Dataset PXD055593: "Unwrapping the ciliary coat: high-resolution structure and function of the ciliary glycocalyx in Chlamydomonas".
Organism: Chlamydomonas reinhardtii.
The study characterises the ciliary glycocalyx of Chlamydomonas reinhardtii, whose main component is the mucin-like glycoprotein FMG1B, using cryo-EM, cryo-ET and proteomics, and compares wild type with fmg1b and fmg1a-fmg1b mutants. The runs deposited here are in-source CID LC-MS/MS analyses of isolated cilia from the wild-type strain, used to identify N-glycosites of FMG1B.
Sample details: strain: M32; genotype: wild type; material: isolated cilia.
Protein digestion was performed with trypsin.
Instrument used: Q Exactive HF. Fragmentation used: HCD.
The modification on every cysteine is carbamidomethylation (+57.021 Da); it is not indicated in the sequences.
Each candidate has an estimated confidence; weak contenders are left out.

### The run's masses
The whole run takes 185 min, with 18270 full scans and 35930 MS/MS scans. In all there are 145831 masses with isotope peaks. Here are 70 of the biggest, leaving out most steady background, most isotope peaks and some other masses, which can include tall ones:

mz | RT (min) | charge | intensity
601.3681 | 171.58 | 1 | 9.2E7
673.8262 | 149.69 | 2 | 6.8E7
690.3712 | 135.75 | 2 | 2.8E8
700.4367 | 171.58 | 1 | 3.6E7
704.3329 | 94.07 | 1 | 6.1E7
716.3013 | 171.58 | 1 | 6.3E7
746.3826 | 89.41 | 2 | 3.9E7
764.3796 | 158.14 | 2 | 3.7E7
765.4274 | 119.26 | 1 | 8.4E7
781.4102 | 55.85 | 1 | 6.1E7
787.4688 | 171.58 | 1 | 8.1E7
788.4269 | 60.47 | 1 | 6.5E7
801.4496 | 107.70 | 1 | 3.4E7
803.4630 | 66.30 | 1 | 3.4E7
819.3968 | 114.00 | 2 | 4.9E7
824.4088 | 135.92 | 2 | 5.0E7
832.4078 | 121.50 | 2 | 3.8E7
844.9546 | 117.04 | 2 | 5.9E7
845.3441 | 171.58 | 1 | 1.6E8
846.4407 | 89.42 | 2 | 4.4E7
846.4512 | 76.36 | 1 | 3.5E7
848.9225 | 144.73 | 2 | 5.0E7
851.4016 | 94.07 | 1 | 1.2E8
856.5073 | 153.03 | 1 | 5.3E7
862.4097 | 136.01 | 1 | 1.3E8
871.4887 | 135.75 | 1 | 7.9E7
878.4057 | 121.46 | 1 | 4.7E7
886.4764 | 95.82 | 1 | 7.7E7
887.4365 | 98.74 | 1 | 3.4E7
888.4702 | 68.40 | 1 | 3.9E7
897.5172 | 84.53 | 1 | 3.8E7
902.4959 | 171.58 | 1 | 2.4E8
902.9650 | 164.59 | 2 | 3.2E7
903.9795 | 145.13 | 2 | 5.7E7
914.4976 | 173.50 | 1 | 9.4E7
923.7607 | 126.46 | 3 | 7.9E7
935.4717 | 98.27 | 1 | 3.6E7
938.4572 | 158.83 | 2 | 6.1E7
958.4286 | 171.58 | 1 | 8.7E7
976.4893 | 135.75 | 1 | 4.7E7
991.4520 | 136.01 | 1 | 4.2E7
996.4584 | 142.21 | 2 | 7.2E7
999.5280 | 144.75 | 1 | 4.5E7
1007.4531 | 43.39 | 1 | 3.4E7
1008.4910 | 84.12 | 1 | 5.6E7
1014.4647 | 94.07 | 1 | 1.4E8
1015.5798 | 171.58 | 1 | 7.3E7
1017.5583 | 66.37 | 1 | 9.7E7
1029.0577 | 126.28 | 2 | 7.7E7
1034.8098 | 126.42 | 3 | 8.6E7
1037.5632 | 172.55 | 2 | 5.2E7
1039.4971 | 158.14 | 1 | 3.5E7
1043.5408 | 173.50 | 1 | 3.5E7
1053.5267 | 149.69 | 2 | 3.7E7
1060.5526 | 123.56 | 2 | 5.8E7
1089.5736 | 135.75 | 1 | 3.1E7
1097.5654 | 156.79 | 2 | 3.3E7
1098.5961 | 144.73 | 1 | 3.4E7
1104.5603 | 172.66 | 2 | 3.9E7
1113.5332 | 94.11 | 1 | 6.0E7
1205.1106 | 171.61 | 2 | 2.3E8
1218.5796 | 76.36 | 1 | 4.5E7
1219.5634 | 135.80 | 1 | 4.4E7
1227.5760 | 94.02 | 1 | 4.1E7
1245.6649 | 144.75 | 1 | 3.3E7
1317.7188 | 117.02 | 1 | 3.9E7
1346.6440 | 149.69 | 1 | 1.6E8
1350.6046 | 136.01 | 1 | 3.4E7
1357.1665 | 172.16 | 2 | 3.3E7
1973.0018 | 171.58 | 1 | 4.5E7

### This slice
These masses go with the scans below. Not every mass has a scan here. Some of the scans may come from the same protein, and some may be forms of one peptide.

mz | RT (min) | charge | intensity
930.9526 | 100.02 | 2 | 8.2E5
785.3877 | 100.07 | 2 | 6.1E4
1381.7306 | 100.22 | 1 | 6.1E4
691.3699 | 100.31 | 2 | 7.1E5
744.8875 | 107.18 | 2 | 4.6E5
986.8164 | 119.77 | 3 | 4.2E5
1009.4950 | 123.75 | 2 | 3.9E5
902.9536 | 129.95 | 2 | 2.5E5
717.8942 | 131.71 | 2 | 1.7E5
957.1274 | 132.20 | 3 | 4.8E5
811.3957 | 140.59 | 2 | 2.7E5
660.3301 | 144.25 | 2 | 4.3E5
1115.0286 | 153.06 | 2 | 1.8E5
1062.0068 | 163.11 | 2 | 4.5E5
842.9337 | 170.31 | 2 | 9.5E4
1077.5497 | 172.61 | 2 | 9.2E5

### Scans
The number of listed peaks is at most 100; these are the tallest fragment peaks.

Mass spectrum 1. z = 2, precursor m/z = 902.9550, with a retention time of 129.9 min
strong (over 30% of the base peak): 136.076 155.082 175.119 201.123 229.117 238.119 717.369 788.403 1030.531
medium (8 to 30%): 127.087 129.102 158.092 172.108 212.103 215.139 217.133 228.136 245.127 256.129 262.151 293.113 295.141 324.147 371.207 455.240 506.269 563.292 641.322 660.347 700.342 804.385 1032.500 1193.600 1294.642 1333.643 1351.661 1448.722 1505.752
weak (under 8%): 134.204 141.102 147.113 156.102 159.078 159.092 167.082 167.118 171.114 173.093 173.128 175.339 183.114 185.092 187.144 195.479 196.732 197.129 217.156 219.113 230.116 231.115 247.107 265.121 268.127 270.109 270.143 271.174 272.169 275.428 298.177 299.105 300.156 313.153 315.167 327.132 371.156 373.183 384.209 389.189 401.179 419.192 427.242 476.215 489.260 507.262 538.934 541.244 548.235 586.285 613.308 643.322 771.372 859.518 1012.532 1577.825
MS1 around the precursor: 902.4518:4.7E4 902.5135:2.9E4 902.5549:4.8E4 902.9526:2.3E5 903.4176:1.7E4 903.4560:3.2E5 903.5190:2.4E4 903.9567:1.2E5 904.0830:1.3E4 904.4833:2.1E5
Proposed sequence: DIAGPGTYELAGPGPFSR, probability 99%
From: Uncharacterized protein (CHLRE_09g415650v5, A0A2K3DFZ1)
Annotation: 201.123 is a2, 717.369 is y7, 175.119 is y1, 788.403 is y8, 238.119 is internal-PGT-H2O, 155.082 is internal-GP, 1030.531 is y10, 136.076 is Y immonium, 229.117 is b2, 1193.600 is y11, 660.347 is y6, 256.129 is internal-PGT, 1448.722 is y14, 212.103 is internal-GPG, 700.342 is y7-NH3, 127.087 is internal-GP-CO, 1294.642 is y12, 1351.661 is y13, 506.269 is y4, 1505.752 is y15, 158.092 is y1-NH3, 1333.643 is y13-H2O, 262.151 is y2, 563.292 is y5, 245.127 is y2-NH3, 293.113 is internal-YE, 300.156 is b3, 265.121 is internal-TY, 1012.532 is y10-H2O, 771.372 is y8-NH3, 247.107 is internal-TY-H2O, 507.262 is y10-NH3^2, 548.235 is internal-PGTYE, 159.078 is internal-GT, 643.322 is y6-NH3, 419.192 is internal-PGTY, 313.153 is internal-GPGT

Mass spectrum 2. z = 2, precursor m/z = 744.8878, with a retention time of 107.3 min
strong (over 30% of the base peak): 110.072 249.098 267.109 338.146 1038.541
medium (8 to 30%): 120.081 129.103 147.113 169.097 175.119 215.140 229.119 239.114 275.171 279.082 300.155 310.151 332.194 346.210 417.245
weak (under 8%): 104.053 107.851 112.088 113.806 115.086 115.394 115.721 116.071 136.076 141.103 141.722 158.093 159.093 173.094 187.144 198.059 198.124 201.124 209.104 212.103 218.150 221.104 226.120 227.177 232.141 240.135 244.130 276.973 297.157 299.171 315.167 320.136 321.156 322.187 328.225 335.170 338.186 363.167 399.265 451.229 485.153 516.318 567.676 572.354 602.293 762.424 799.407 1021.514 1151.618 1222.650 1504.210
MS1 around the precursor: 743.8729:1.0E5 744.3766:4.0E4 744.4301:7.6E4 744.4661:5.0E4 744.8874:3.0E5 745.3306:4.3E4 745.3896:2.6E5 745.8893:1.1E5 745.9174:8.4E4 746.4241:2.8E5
Proposed sequence: (ac)-SHAIPAATGGFVYR, probability 90%
From: Uncharacterized protein (CHLRE_09g415650v5, A0A2K3DFZ1)
Annotation: 267.109 is b2, 338.146 is b3, 1038.541 is y10, 110.072 is H immonium, 249.098 is b2-H2O, 175.119 is y1, 310.151 is a3, 120.081 is F immonium, 239.114 is a2, 169.097 is internal-PA, 209.104 is internal-HA, 1151.618 is y11, 320.136 is b3-H2O, 451.229 is b4, 240.135 is internal-PAA, 158.093 is y1-NH3, 112.088 is R-NH3 immonium, 321.156 is y2-NH3, 136.076 is Y immonium, 226.120 is internal-AAT-H2O, 1222.650 is y12, 1021.514 is y10-NH3, 799.407 is y7, 173.094 is internal-AT, 141.103 is internal-PA-CO, 363.167 is internal-TGGF, 244.130 is internal-AAT, 338.186 is y2, 322.187 is internal-HAI

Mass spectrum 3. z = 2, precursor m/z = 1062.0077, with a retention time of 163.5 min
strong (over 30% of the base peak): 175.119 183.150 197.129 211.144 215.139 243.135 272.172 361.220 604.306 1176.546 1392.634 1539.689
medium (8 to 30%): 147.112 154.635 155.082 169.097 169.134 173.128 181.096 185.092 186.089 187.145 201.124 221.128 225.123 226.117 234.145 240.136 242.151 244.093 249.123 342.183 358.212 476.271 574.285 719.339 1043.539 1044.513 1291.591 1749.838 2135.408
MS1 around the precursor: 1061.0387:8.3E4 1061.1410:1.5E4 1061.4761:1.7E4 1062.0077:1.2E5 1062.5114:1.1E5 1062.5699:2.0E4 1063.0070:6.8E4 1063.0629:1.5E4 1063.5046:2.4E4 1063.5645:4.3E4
Proposed sequence: ELMPLFTDLTQDDQDSVR, probability 99%
From: Phosphatase PP2A regulatory subunit A/Splicing factor 3B subunit 1-like HEAT repeat domain-containing protein (CHLRE_11g477300v5, A0A2K3D8G0)
Annotation: 183.150 is internal-PL-CO, 215.139 is a2, 175.119 is y1, 211.144 is internal-PL, 1392.634 is y12, 361.220 is y3, 243.135 is b2, 604.306 is y5, 1176.546 is y10, 1539.689 is y13, 1749.838 is y15, 1291.591 is y11, 719.339 is y6, 358.212 is internal-PLF, 249.123 is internal-FT, 342.183 is internal-LMP, 574.285 is internal-PLFTD, 225.123 is b2-H2O, 244.093 is internal-QD, 221.128 is internal-FT-CO

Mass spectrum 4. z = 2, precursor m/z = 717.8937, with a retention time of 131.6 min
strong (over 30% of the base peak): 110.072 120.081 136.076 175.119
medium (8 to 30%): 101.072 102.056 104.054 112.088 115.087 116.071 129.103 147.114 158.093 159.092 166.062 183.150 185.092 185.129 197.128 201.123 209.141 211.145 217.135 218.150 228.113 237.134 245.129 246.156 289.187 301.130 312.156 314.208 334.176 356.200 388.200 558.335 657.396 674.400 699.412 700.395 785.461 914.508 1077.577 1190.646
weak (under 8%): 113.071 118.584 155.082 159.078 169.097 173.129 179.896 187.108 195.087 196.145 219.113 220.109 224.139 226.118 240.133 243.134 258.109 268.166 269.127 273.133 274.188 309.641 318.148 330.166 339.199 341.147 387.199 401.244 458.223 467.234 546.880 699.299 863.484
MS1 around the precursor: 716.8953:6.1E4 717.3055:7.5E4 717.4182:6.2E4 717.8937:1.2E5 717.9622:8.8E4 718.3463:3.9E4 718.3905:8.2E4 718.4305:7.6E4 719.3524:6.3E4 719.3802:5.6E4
Proposed sequence: FPIYEQVAGAALR, probability 99%
From: Uncharacterized protein (CHLRE_10g430700v5, A0A2K3D9U8)
Annotation: 175.119 is y1, 136.076 is Y immonium, 120.081 is F immonium, 1077.577 is y10, 245.129 is b2, 112.088 is R-NH3 immonium, 158.093 is y1-NH3, 102.056 is E immonium, 217.135 is a2, 558.335 is y6, 1190.646 is y11, 914.508 is y9, 657.396 is y7, 785.461 is y8, 101.072 is Q immonium

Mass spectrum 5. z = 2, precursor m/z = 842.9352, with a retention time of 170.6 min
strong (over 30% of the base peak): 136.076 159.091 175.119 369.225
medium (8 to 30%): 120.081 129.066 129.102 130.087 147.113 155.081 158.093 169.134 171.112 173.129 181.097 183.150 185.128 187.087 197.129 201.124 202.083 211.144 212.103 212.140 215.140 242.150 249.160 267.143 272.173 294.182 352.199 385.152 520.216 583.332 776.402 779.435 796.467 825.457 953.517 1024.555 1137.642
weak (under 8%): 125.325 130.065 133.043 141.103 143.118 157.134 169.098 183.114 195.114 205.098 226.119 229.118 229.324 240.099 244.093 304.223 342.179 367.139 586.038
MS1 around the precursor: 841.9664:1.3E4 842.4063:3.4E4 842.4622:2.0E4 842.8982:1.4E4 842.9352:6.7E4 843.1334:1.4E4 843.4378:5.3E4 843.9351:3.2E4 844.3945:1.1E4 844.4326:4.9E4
Proposed sequence: (pyro)-QSWYLAGALEHSLAR, probability 99%
From: Uncharacterized protein (CHLRE_10g430700v5, A0A2K3D9U8)
Annotation: 136.076 is Y immonium, 175.119 is y1, 159.091 is W immonium, 1024.555 is y10, 953.517 is y9, 385.152 is b3, 1137.642 is y11, 583.332 is y5, 242.150 is internal-LAG, 825.457 is y7, 158.093 is y1-NH3, 367.139 is b3-H2O

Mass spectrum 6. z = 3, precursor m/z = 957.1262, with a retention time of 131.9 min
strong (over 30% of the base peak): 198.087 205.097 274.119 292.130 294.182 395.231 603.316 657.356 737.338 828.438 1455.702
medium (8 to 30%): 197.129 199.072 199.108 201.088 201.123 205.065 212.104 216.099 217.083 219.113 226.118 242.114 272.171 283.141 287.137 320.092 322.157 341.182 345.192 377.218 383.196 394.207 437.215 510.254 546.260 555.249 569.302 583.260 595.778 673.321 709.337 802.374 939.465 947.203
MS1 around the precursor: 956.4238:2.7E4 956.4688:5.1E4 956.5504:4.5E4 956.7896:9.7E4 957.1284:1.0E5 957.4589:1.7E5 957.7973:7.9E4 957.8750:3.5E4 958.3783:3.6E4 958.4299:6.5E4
Proposed sequence: FGSVGSAAPGPGQYHPDAVASLEYDTFK via the M+1 peak, probability 90%
From: Uncharacterized protein (CHLRE_09g415650v5, A0A2K3DFZ1)
Annotation: 205.097 is b2, 294.182 is y2, 274.119 is b3-H2O, 1455.702 is y13, 292.130 is b3, 395.231 is y3, 198.087 is internal-GSA-H2O, 673.321 is y5, 226.118 is internal-APG, 510.254 is y4, 437.215 is internal-PGPGQ, 283.141 is internal-PGQ, 377.218 is y3-H2O, 216.099 is internal-GSA, 583.260 is internal-PGQYH, 383.196 is internal-PDAV, 287.137 is internal-GSAA, 802.374 is y6, 212.104 is internal-GPG

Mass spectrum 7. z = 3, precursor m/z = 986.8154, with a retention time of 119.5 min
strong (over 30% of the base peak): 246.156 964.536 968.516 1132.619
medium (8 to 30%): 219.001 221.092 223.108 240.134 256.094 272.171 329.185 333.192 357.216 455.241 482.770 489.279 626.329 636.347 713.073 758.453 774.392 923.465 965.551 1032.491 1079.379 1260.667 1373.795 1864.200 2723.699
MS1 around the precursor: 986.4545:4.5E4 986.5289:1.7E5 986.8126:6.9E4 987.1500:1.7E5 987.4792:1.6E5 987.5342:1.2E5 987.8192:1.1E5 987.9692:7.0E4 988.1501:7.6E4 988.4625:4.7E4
Proposed sequence: GESYGYEEAQDGSLVLQPAPLQHTGVGR, probability 60%
From: Uncharacterized protein (CHLRE_09g415650v5, A0A2K3DFZ1), if the peptide is right
Annotation: 1132.619 is y11, 964.536 is y9, 482.770 is y9^2, 626.329 is y6, 256.094 is b3-H2O, 1260.667 is y12, 357.216 is internal-GSLV, 489.279 is y5

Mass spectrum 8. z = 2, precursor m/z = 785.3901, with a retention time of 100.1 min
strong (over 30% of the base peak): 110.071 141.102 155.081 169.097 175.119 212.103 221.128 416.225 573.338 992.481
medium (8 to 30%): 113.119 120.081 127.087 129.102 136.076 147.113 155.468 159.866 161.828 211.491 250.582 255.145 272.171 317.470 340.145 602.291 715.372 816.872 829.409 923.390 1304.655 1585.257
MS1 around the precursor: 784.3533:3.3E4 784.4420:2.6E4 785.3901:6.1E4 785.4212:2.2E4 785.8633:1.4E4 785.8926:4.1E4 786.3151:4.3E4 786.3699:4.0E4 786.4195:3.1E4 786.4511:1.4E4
Proposed sequence: PAPGPGTYNLADSGPR, probability 99%
From: Uncharacterized protein (CHLRE_09g415650v5, A0A2K3DFZ1)
Annotation: 175.119 is y1, 416.225 is y4, 155.081 is internal-PG, 141.102 is a2, 169.097 is b2, 992.481 is y9, 212.103 is internal-GPG, 136.076 is Y immonium, 829.409 is y8, 272.171 is y2, 127.087 is internal-PG-CO, 602.291 is y6, 255.145 is y2-NH3, 715.372 is y7

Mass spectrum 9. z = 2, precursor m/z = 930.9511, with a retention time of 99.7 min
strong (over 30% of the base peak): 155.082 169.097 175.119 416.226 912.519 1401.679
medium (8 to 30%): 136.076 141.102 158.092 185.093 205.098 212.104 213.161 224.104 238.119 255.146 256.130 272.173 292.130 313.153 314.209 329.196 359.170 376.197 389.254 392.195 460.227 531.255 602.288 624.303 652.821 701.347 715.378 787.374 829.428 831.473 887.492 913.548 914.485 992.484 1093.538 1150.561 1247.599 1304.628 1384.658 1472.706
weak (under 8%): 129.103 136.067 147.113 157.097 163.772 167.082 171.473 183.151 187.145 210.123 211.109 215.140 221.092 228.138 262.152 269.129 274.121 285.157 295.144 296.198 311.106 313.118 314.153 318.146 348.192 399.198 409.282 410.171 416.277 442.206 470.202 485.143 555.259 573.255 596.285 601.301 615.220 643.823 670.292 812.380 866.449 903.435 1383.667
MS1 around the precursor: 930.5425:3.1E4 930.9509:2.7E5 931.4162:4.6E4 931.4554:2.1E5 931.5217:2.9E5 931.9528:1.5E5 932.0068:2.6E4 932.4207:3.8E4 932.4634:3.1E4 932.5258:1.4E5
Compared with scan 8, this peptide measures about 291.12 Da heavier. The peaks in common include that scan's y1, y2, y4, y6, y7, y8 and y9. Shifted by that mass: that scan's b2 to 460.227 (b5 here).
Proposed sequence: FGSPAPGPGTYNLADSGPR, probability 99%
From: Uncharacterized protein (CHLRE_09g415650v5, A0A2K3DFZ1)
Annotation: 416.226 is y4, 1401.679 is y14, 175.119 is y1, 155.082 is internal-PG, 169.097 is internal-PA, 624.303 is y12^2, 1247.599 is y12, 992.484 is y9, 1304.628 is y13, 141.102 is internal-PA-CO, 1150.561 is y11, 602.288 is y6, 136.076 is Y immonium, 272.173 is y2, 238.119 is internal-SPA-H2O, 829.428 is y8, 256.130 is internal-SPA, 255.146 is y2-NH3, 313.153 is internal-GSPA, 185.093 is internal-SP, 1093.538 is y10, 701.347 is y14^2, 715.378 is y7, 205.098 is b2, 292.130 is b3, 158.092 is y1-NH3, 1384.658 is y14-NH3, 531.255 is y5, 460.227 is b5, 329.196 is y3, 1472.706 is y15, 652.821 is y13^2, 212.104 is internal-GPG, 274.121 is b3-H2O, 167.082 is internal-SP-H2O, 157.097 is internal-SP-CO, 442.206 is b5-H2O, 399.198 is y4-NH3, 1383.667 is y14-H2O, 596.285 is b7-H2O, 812.380 is y8-NH3, 228.138 is internal-NL

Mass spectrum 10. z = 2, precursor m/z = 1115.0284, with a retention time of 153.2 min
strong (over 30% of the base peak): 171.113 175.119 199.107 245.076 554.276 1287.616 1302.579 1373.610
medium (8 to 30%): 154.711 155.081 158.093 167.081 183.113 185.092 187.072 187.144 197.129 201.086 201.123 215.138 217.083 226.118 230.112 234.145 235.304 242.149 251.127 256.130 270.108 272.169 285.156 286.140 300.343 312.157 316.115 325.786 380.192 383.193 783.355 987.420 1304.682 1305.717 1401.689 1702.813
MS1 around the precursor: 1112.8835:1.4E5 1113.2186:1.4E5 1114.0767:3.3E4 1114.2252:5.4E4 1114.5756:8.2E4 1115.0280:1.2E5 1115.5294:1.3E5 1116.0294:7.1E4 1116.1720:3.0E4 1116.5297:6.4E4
Proposed sequence: VADELTGAVAGLAYDNDTFMR, probability 90%
From: Uncharacterized protein (CHLRE_10g430700v5, A0A2K3D9U8)
Annotation: 175.119 is y1, 554.276 is y4, 1373.610 is y12, 171.113 is b2, 1302.579 is y11, 316.115 is internal-ADE, 286.140 is b3, 230.112 is internal-TGA, 158.093 is y1-NH3, 242.149 is internal-AVA

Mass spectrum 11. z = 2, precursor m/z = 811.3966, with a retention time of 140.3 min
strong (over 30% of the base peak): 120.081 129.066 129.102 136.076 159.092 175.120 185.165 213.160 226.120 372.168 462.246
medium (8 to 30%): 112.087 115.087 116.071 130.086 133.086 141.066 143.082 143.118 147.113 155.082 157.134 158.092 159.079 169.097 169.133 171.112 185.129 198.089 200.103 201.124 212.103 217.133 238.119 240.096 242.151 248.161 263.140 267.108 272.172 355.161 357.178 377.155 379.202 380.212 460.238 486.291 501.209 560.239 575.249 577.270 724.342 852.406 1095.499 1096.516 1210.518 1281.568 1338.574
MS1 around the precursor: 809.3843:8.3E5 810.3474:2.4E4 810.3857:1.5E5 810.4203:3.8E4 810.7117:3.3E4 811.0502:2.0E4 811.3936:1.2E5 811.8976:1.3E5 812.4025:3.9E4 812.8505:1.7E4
Proposed sequence: VLAGADGWQFDTWR, probability 99%
From: Phosphodiesterase (CHLRE_02g143350v5, A0A2K3E413)
Annotation: 175.120 is y1, 185.165 is a2, 462.246 is y3, 213.160 is b2, 120.081 is F immonium, 159.092 is W immonium, 372.168 is internal-GWQ, 852.406 is y6, 724.342 is y5, 1095.499 is y8, 158.092 is y1-NH3, 577.270 is y4, 1210.518 is y9, 200.103 is internal-AGA, 1338.574 is y11, 242.151 is internal-LAG, 1281.568 is y10, 112.087 is R-NH3 immonium, 560.239 is y4-NH3

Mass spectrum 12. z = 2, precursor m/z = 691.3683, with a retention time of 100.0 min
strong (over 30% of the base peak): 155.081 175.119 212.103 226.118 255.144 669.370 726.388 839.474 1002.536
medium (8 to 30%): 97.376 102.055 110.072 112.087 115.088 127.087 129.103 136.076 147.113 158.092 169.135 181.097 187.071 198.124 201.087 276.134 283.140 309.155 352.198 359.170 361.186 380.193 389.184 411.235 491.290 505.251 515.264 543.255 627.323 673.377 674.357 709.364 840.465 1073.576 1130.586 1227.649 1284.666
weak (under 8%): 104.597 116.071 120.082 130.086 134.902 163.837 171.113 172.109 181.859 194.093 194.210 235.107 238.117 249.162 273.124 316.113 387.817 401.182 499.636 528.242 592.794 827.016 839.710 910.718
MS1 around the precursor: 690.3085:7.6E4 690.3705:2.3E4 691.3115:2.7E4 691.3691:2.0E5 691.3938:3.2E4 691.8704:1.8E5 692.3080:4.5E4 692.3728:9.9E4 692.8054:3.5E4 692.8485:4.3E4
Proposed sequence: PGPGAYLGPGSGPVR, probability 99%
From: Uncharacterized protein (CHLRE_09g415650v5, A0A2K3DFZ1)
Annotation: 155.081 is b2, 726.388 is y8, 175.119 is y1, 839.474 is y9, 226.118 is internal-PGA, 1002.536 is y10, 669.370 is y7, 212.103 is internal-GPG, 1130.586 is y12, 352.198 is a5, 136.076 is Y immonium, 283.140 is internal-GPGA, 127.087 is a2, 158.092 is y1-NH3, 309.155 is b4, 1284.666 is y14, 380.193 is b5, 389.184 is internal-PGAY, 709.364 is y8-NH3, 515.264 is a6, 1073.576 is y11, 112.087 is R-NH3 immonium, 411.235 is y4-NH3, 543.255 is b6, 1227.649 is y13, 171.113 is internal-LG, 235.107 is internal-AY

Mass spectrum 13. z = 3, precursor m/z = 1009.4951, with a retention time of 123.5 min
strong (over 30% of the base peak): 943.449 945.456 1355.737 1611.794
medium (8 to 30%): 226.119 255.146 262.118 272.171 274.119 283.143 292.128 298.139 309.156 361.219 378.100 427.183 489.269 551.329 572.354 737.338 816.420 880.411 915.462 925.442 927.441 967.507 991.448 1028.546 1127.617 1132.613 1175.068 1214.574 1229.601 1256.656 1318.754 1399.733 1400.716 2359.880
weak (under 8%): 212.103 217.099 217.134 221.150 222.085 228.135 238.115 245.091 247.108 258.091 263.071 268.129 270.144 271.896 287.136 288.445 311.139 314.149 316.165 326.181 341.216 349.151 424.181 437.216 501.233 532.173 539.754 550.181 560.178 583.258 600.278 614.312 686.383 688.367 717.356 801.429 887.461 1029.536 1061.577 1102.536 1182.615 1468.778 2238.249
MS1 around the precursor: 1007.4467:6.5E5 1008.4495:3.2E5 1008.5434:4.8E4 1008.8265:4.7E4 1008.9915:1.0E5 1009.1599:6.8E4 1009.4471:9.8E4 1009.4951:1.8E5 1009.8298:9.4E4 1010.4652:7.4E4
Proposed sequence: FGSVGSAAPGPGQYHPDAVASLEYDTFKR via the M+2 peak, probability 55%; or FGSVGSAAPGPGQ(deam)YHPDAVASLEYDTFKR via the M+1 peak, probability 5%
The extra dalton could be deamidation or an isotope peak.
From: Uncharacterized protein (CHLRE_09g415650v5, A0A2K3DFZ1), if the peptide is right
Annotation, assuming the first: 1611.794 is y14, 551.329 is y4, 274.119 is b3-H2O, 1399.733 is y12, 292.128 is b3, 1229.601 is y10, 217.134 is y3-NH3^2

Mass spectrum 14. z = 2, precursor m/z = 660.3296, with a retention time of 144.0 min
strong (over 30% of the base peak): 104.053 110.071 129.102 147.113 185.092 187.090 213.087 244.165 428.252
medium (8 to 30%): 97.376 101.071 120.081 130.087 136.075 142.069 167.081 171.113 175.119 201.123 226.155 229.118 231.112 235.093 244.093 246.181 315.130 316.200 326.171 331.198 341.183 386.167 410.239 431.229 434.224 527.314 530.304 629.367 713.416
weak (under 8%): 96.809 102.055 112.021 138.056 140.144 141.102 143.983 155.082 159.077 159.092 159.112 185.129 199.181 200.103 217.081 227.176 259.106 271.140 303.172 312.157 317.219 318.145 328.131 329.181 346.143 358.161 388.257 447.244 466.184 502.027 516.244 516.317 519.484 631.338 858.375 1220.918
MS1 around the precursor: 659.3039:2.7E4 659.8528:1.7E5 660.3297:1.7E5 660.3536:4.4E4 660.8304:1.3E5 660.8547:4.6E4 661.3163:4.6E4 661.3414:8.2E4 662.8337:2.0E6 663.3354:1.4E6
Proposed sequence: PDLTDFDGAAAVK, probability 99%
From: Uncharacterized protein (CHLRE_09g415650v5, A0A2K3DFZ1)
Annotation: 213.087 is b2, 185.092 is a2, 147.113 is y1, 129.102 is y1-H2O, 120.081 is F immonium, 130.087 is y1-NH3, 246.181 is y2, 326.171 is b3, 315.130 is internal-DGAA, 244.093 is internal-DGA, 271.140 is internal-GAAA, 516.317 is y6, 388.257 is y4, 200.103 is internal-GAA, 317.219 is y3, 631.338 is y7

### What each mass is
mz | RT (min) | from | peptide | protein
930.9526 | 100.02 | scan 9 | FGSPAPGPGTYNLADSGPR | Uncharacterized protein (A0A2K3DFZ1)
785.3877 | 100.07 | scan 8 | PAPGPGTYNLADSGPR | Uncharacterized protein (A0A2K3DFZ1)
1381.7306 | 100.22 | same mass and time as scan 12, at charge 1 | PGPGAYLGPGSGPVR | Uncharacterized protein (A0A2K3DFZ1)
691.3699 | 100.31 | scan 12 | PGPGAYLGPGSGPVR | Uncharacterized protein (A0A2K3DFZ1)
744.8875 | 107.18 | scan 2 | (ac)-SHAIPAATGGFVYR | Uncharacterized protein (A0A2K3DFZ1)
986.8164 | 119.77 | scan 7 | GESYGYEEAQDGSLVLQPAPLQHTGVGR (uncertain) | Uncharacterized protein (A0A2K3DFZ1), if the peptide is right
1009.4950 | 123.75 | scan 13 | FGSVGSAAPGPGQYHPDAVASLEYDTFKR via the M+2 peak (uncertain) | Uncharacterized protein (A0A2K3DFZ1), if the peptide is right
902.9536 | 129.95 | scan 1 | DIAGPGTYELAGPGPFSR | Uncharacterized protein (A0A2K3DFZ1)
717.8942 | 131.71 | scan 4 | FPIYEQVAGAALR | Uncharacterized protein (A0A2K3D9U8)
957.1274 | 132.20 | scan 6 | FGSVGSAAPGPGQYHPDAVASLEYDTFK via the M+1 peak | Uncharacterized protein (A0A2K3DFZ1)
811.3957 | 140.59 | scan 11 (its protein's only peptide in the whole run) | VLAGADGWQFDTWR | Phosphodiesterase (A0A2K3E413) (rests on one peptide)
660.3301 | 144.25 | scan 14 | PDLTDFDGAAAVK | Uncharacterized protein (A0A2K3DFZ1)
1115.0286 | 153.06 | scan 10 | VADELTGAVAGLAYDNDTFMR | Uncharacterized protein (A0A2K3D9U8)
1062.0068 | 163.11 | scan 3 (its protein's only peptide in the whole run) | ELMPLFTDLTQDDQDSVR | Phosphatase PP2A regulatory subunit A/Splicing factor 3B subunit 1-like HEAT repeat domain-containing protein (A0A2K3D8G0) (rests on one peptide)
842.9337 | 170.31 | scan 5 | (pyro)-QSWYLAGALEHSLAR | Uncharacterized protein (A0A2K3D9U8)
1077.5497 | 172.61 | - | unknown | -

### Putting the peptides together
- Scans 1, 2, 6, 8, 9, 12 and 14: 7 peptides of Uncharacterized protein (CHLRE_09g415650v5, A0A2K3DFZ1). These scans cover residues 2-15, 182-199, 216-234, 370-397, 489-501 and 590-604 of its 613 residues. Scans 7 and 13 may belong here too.
- Scans 4, 5 and 10: 3 peptides of Uncharacterized protein (CHLRE_10g430700v5, A0A2K3D9U8). These scans cover residues 324-336, 1968-1982 and 2323-2343 of its 3085 residues.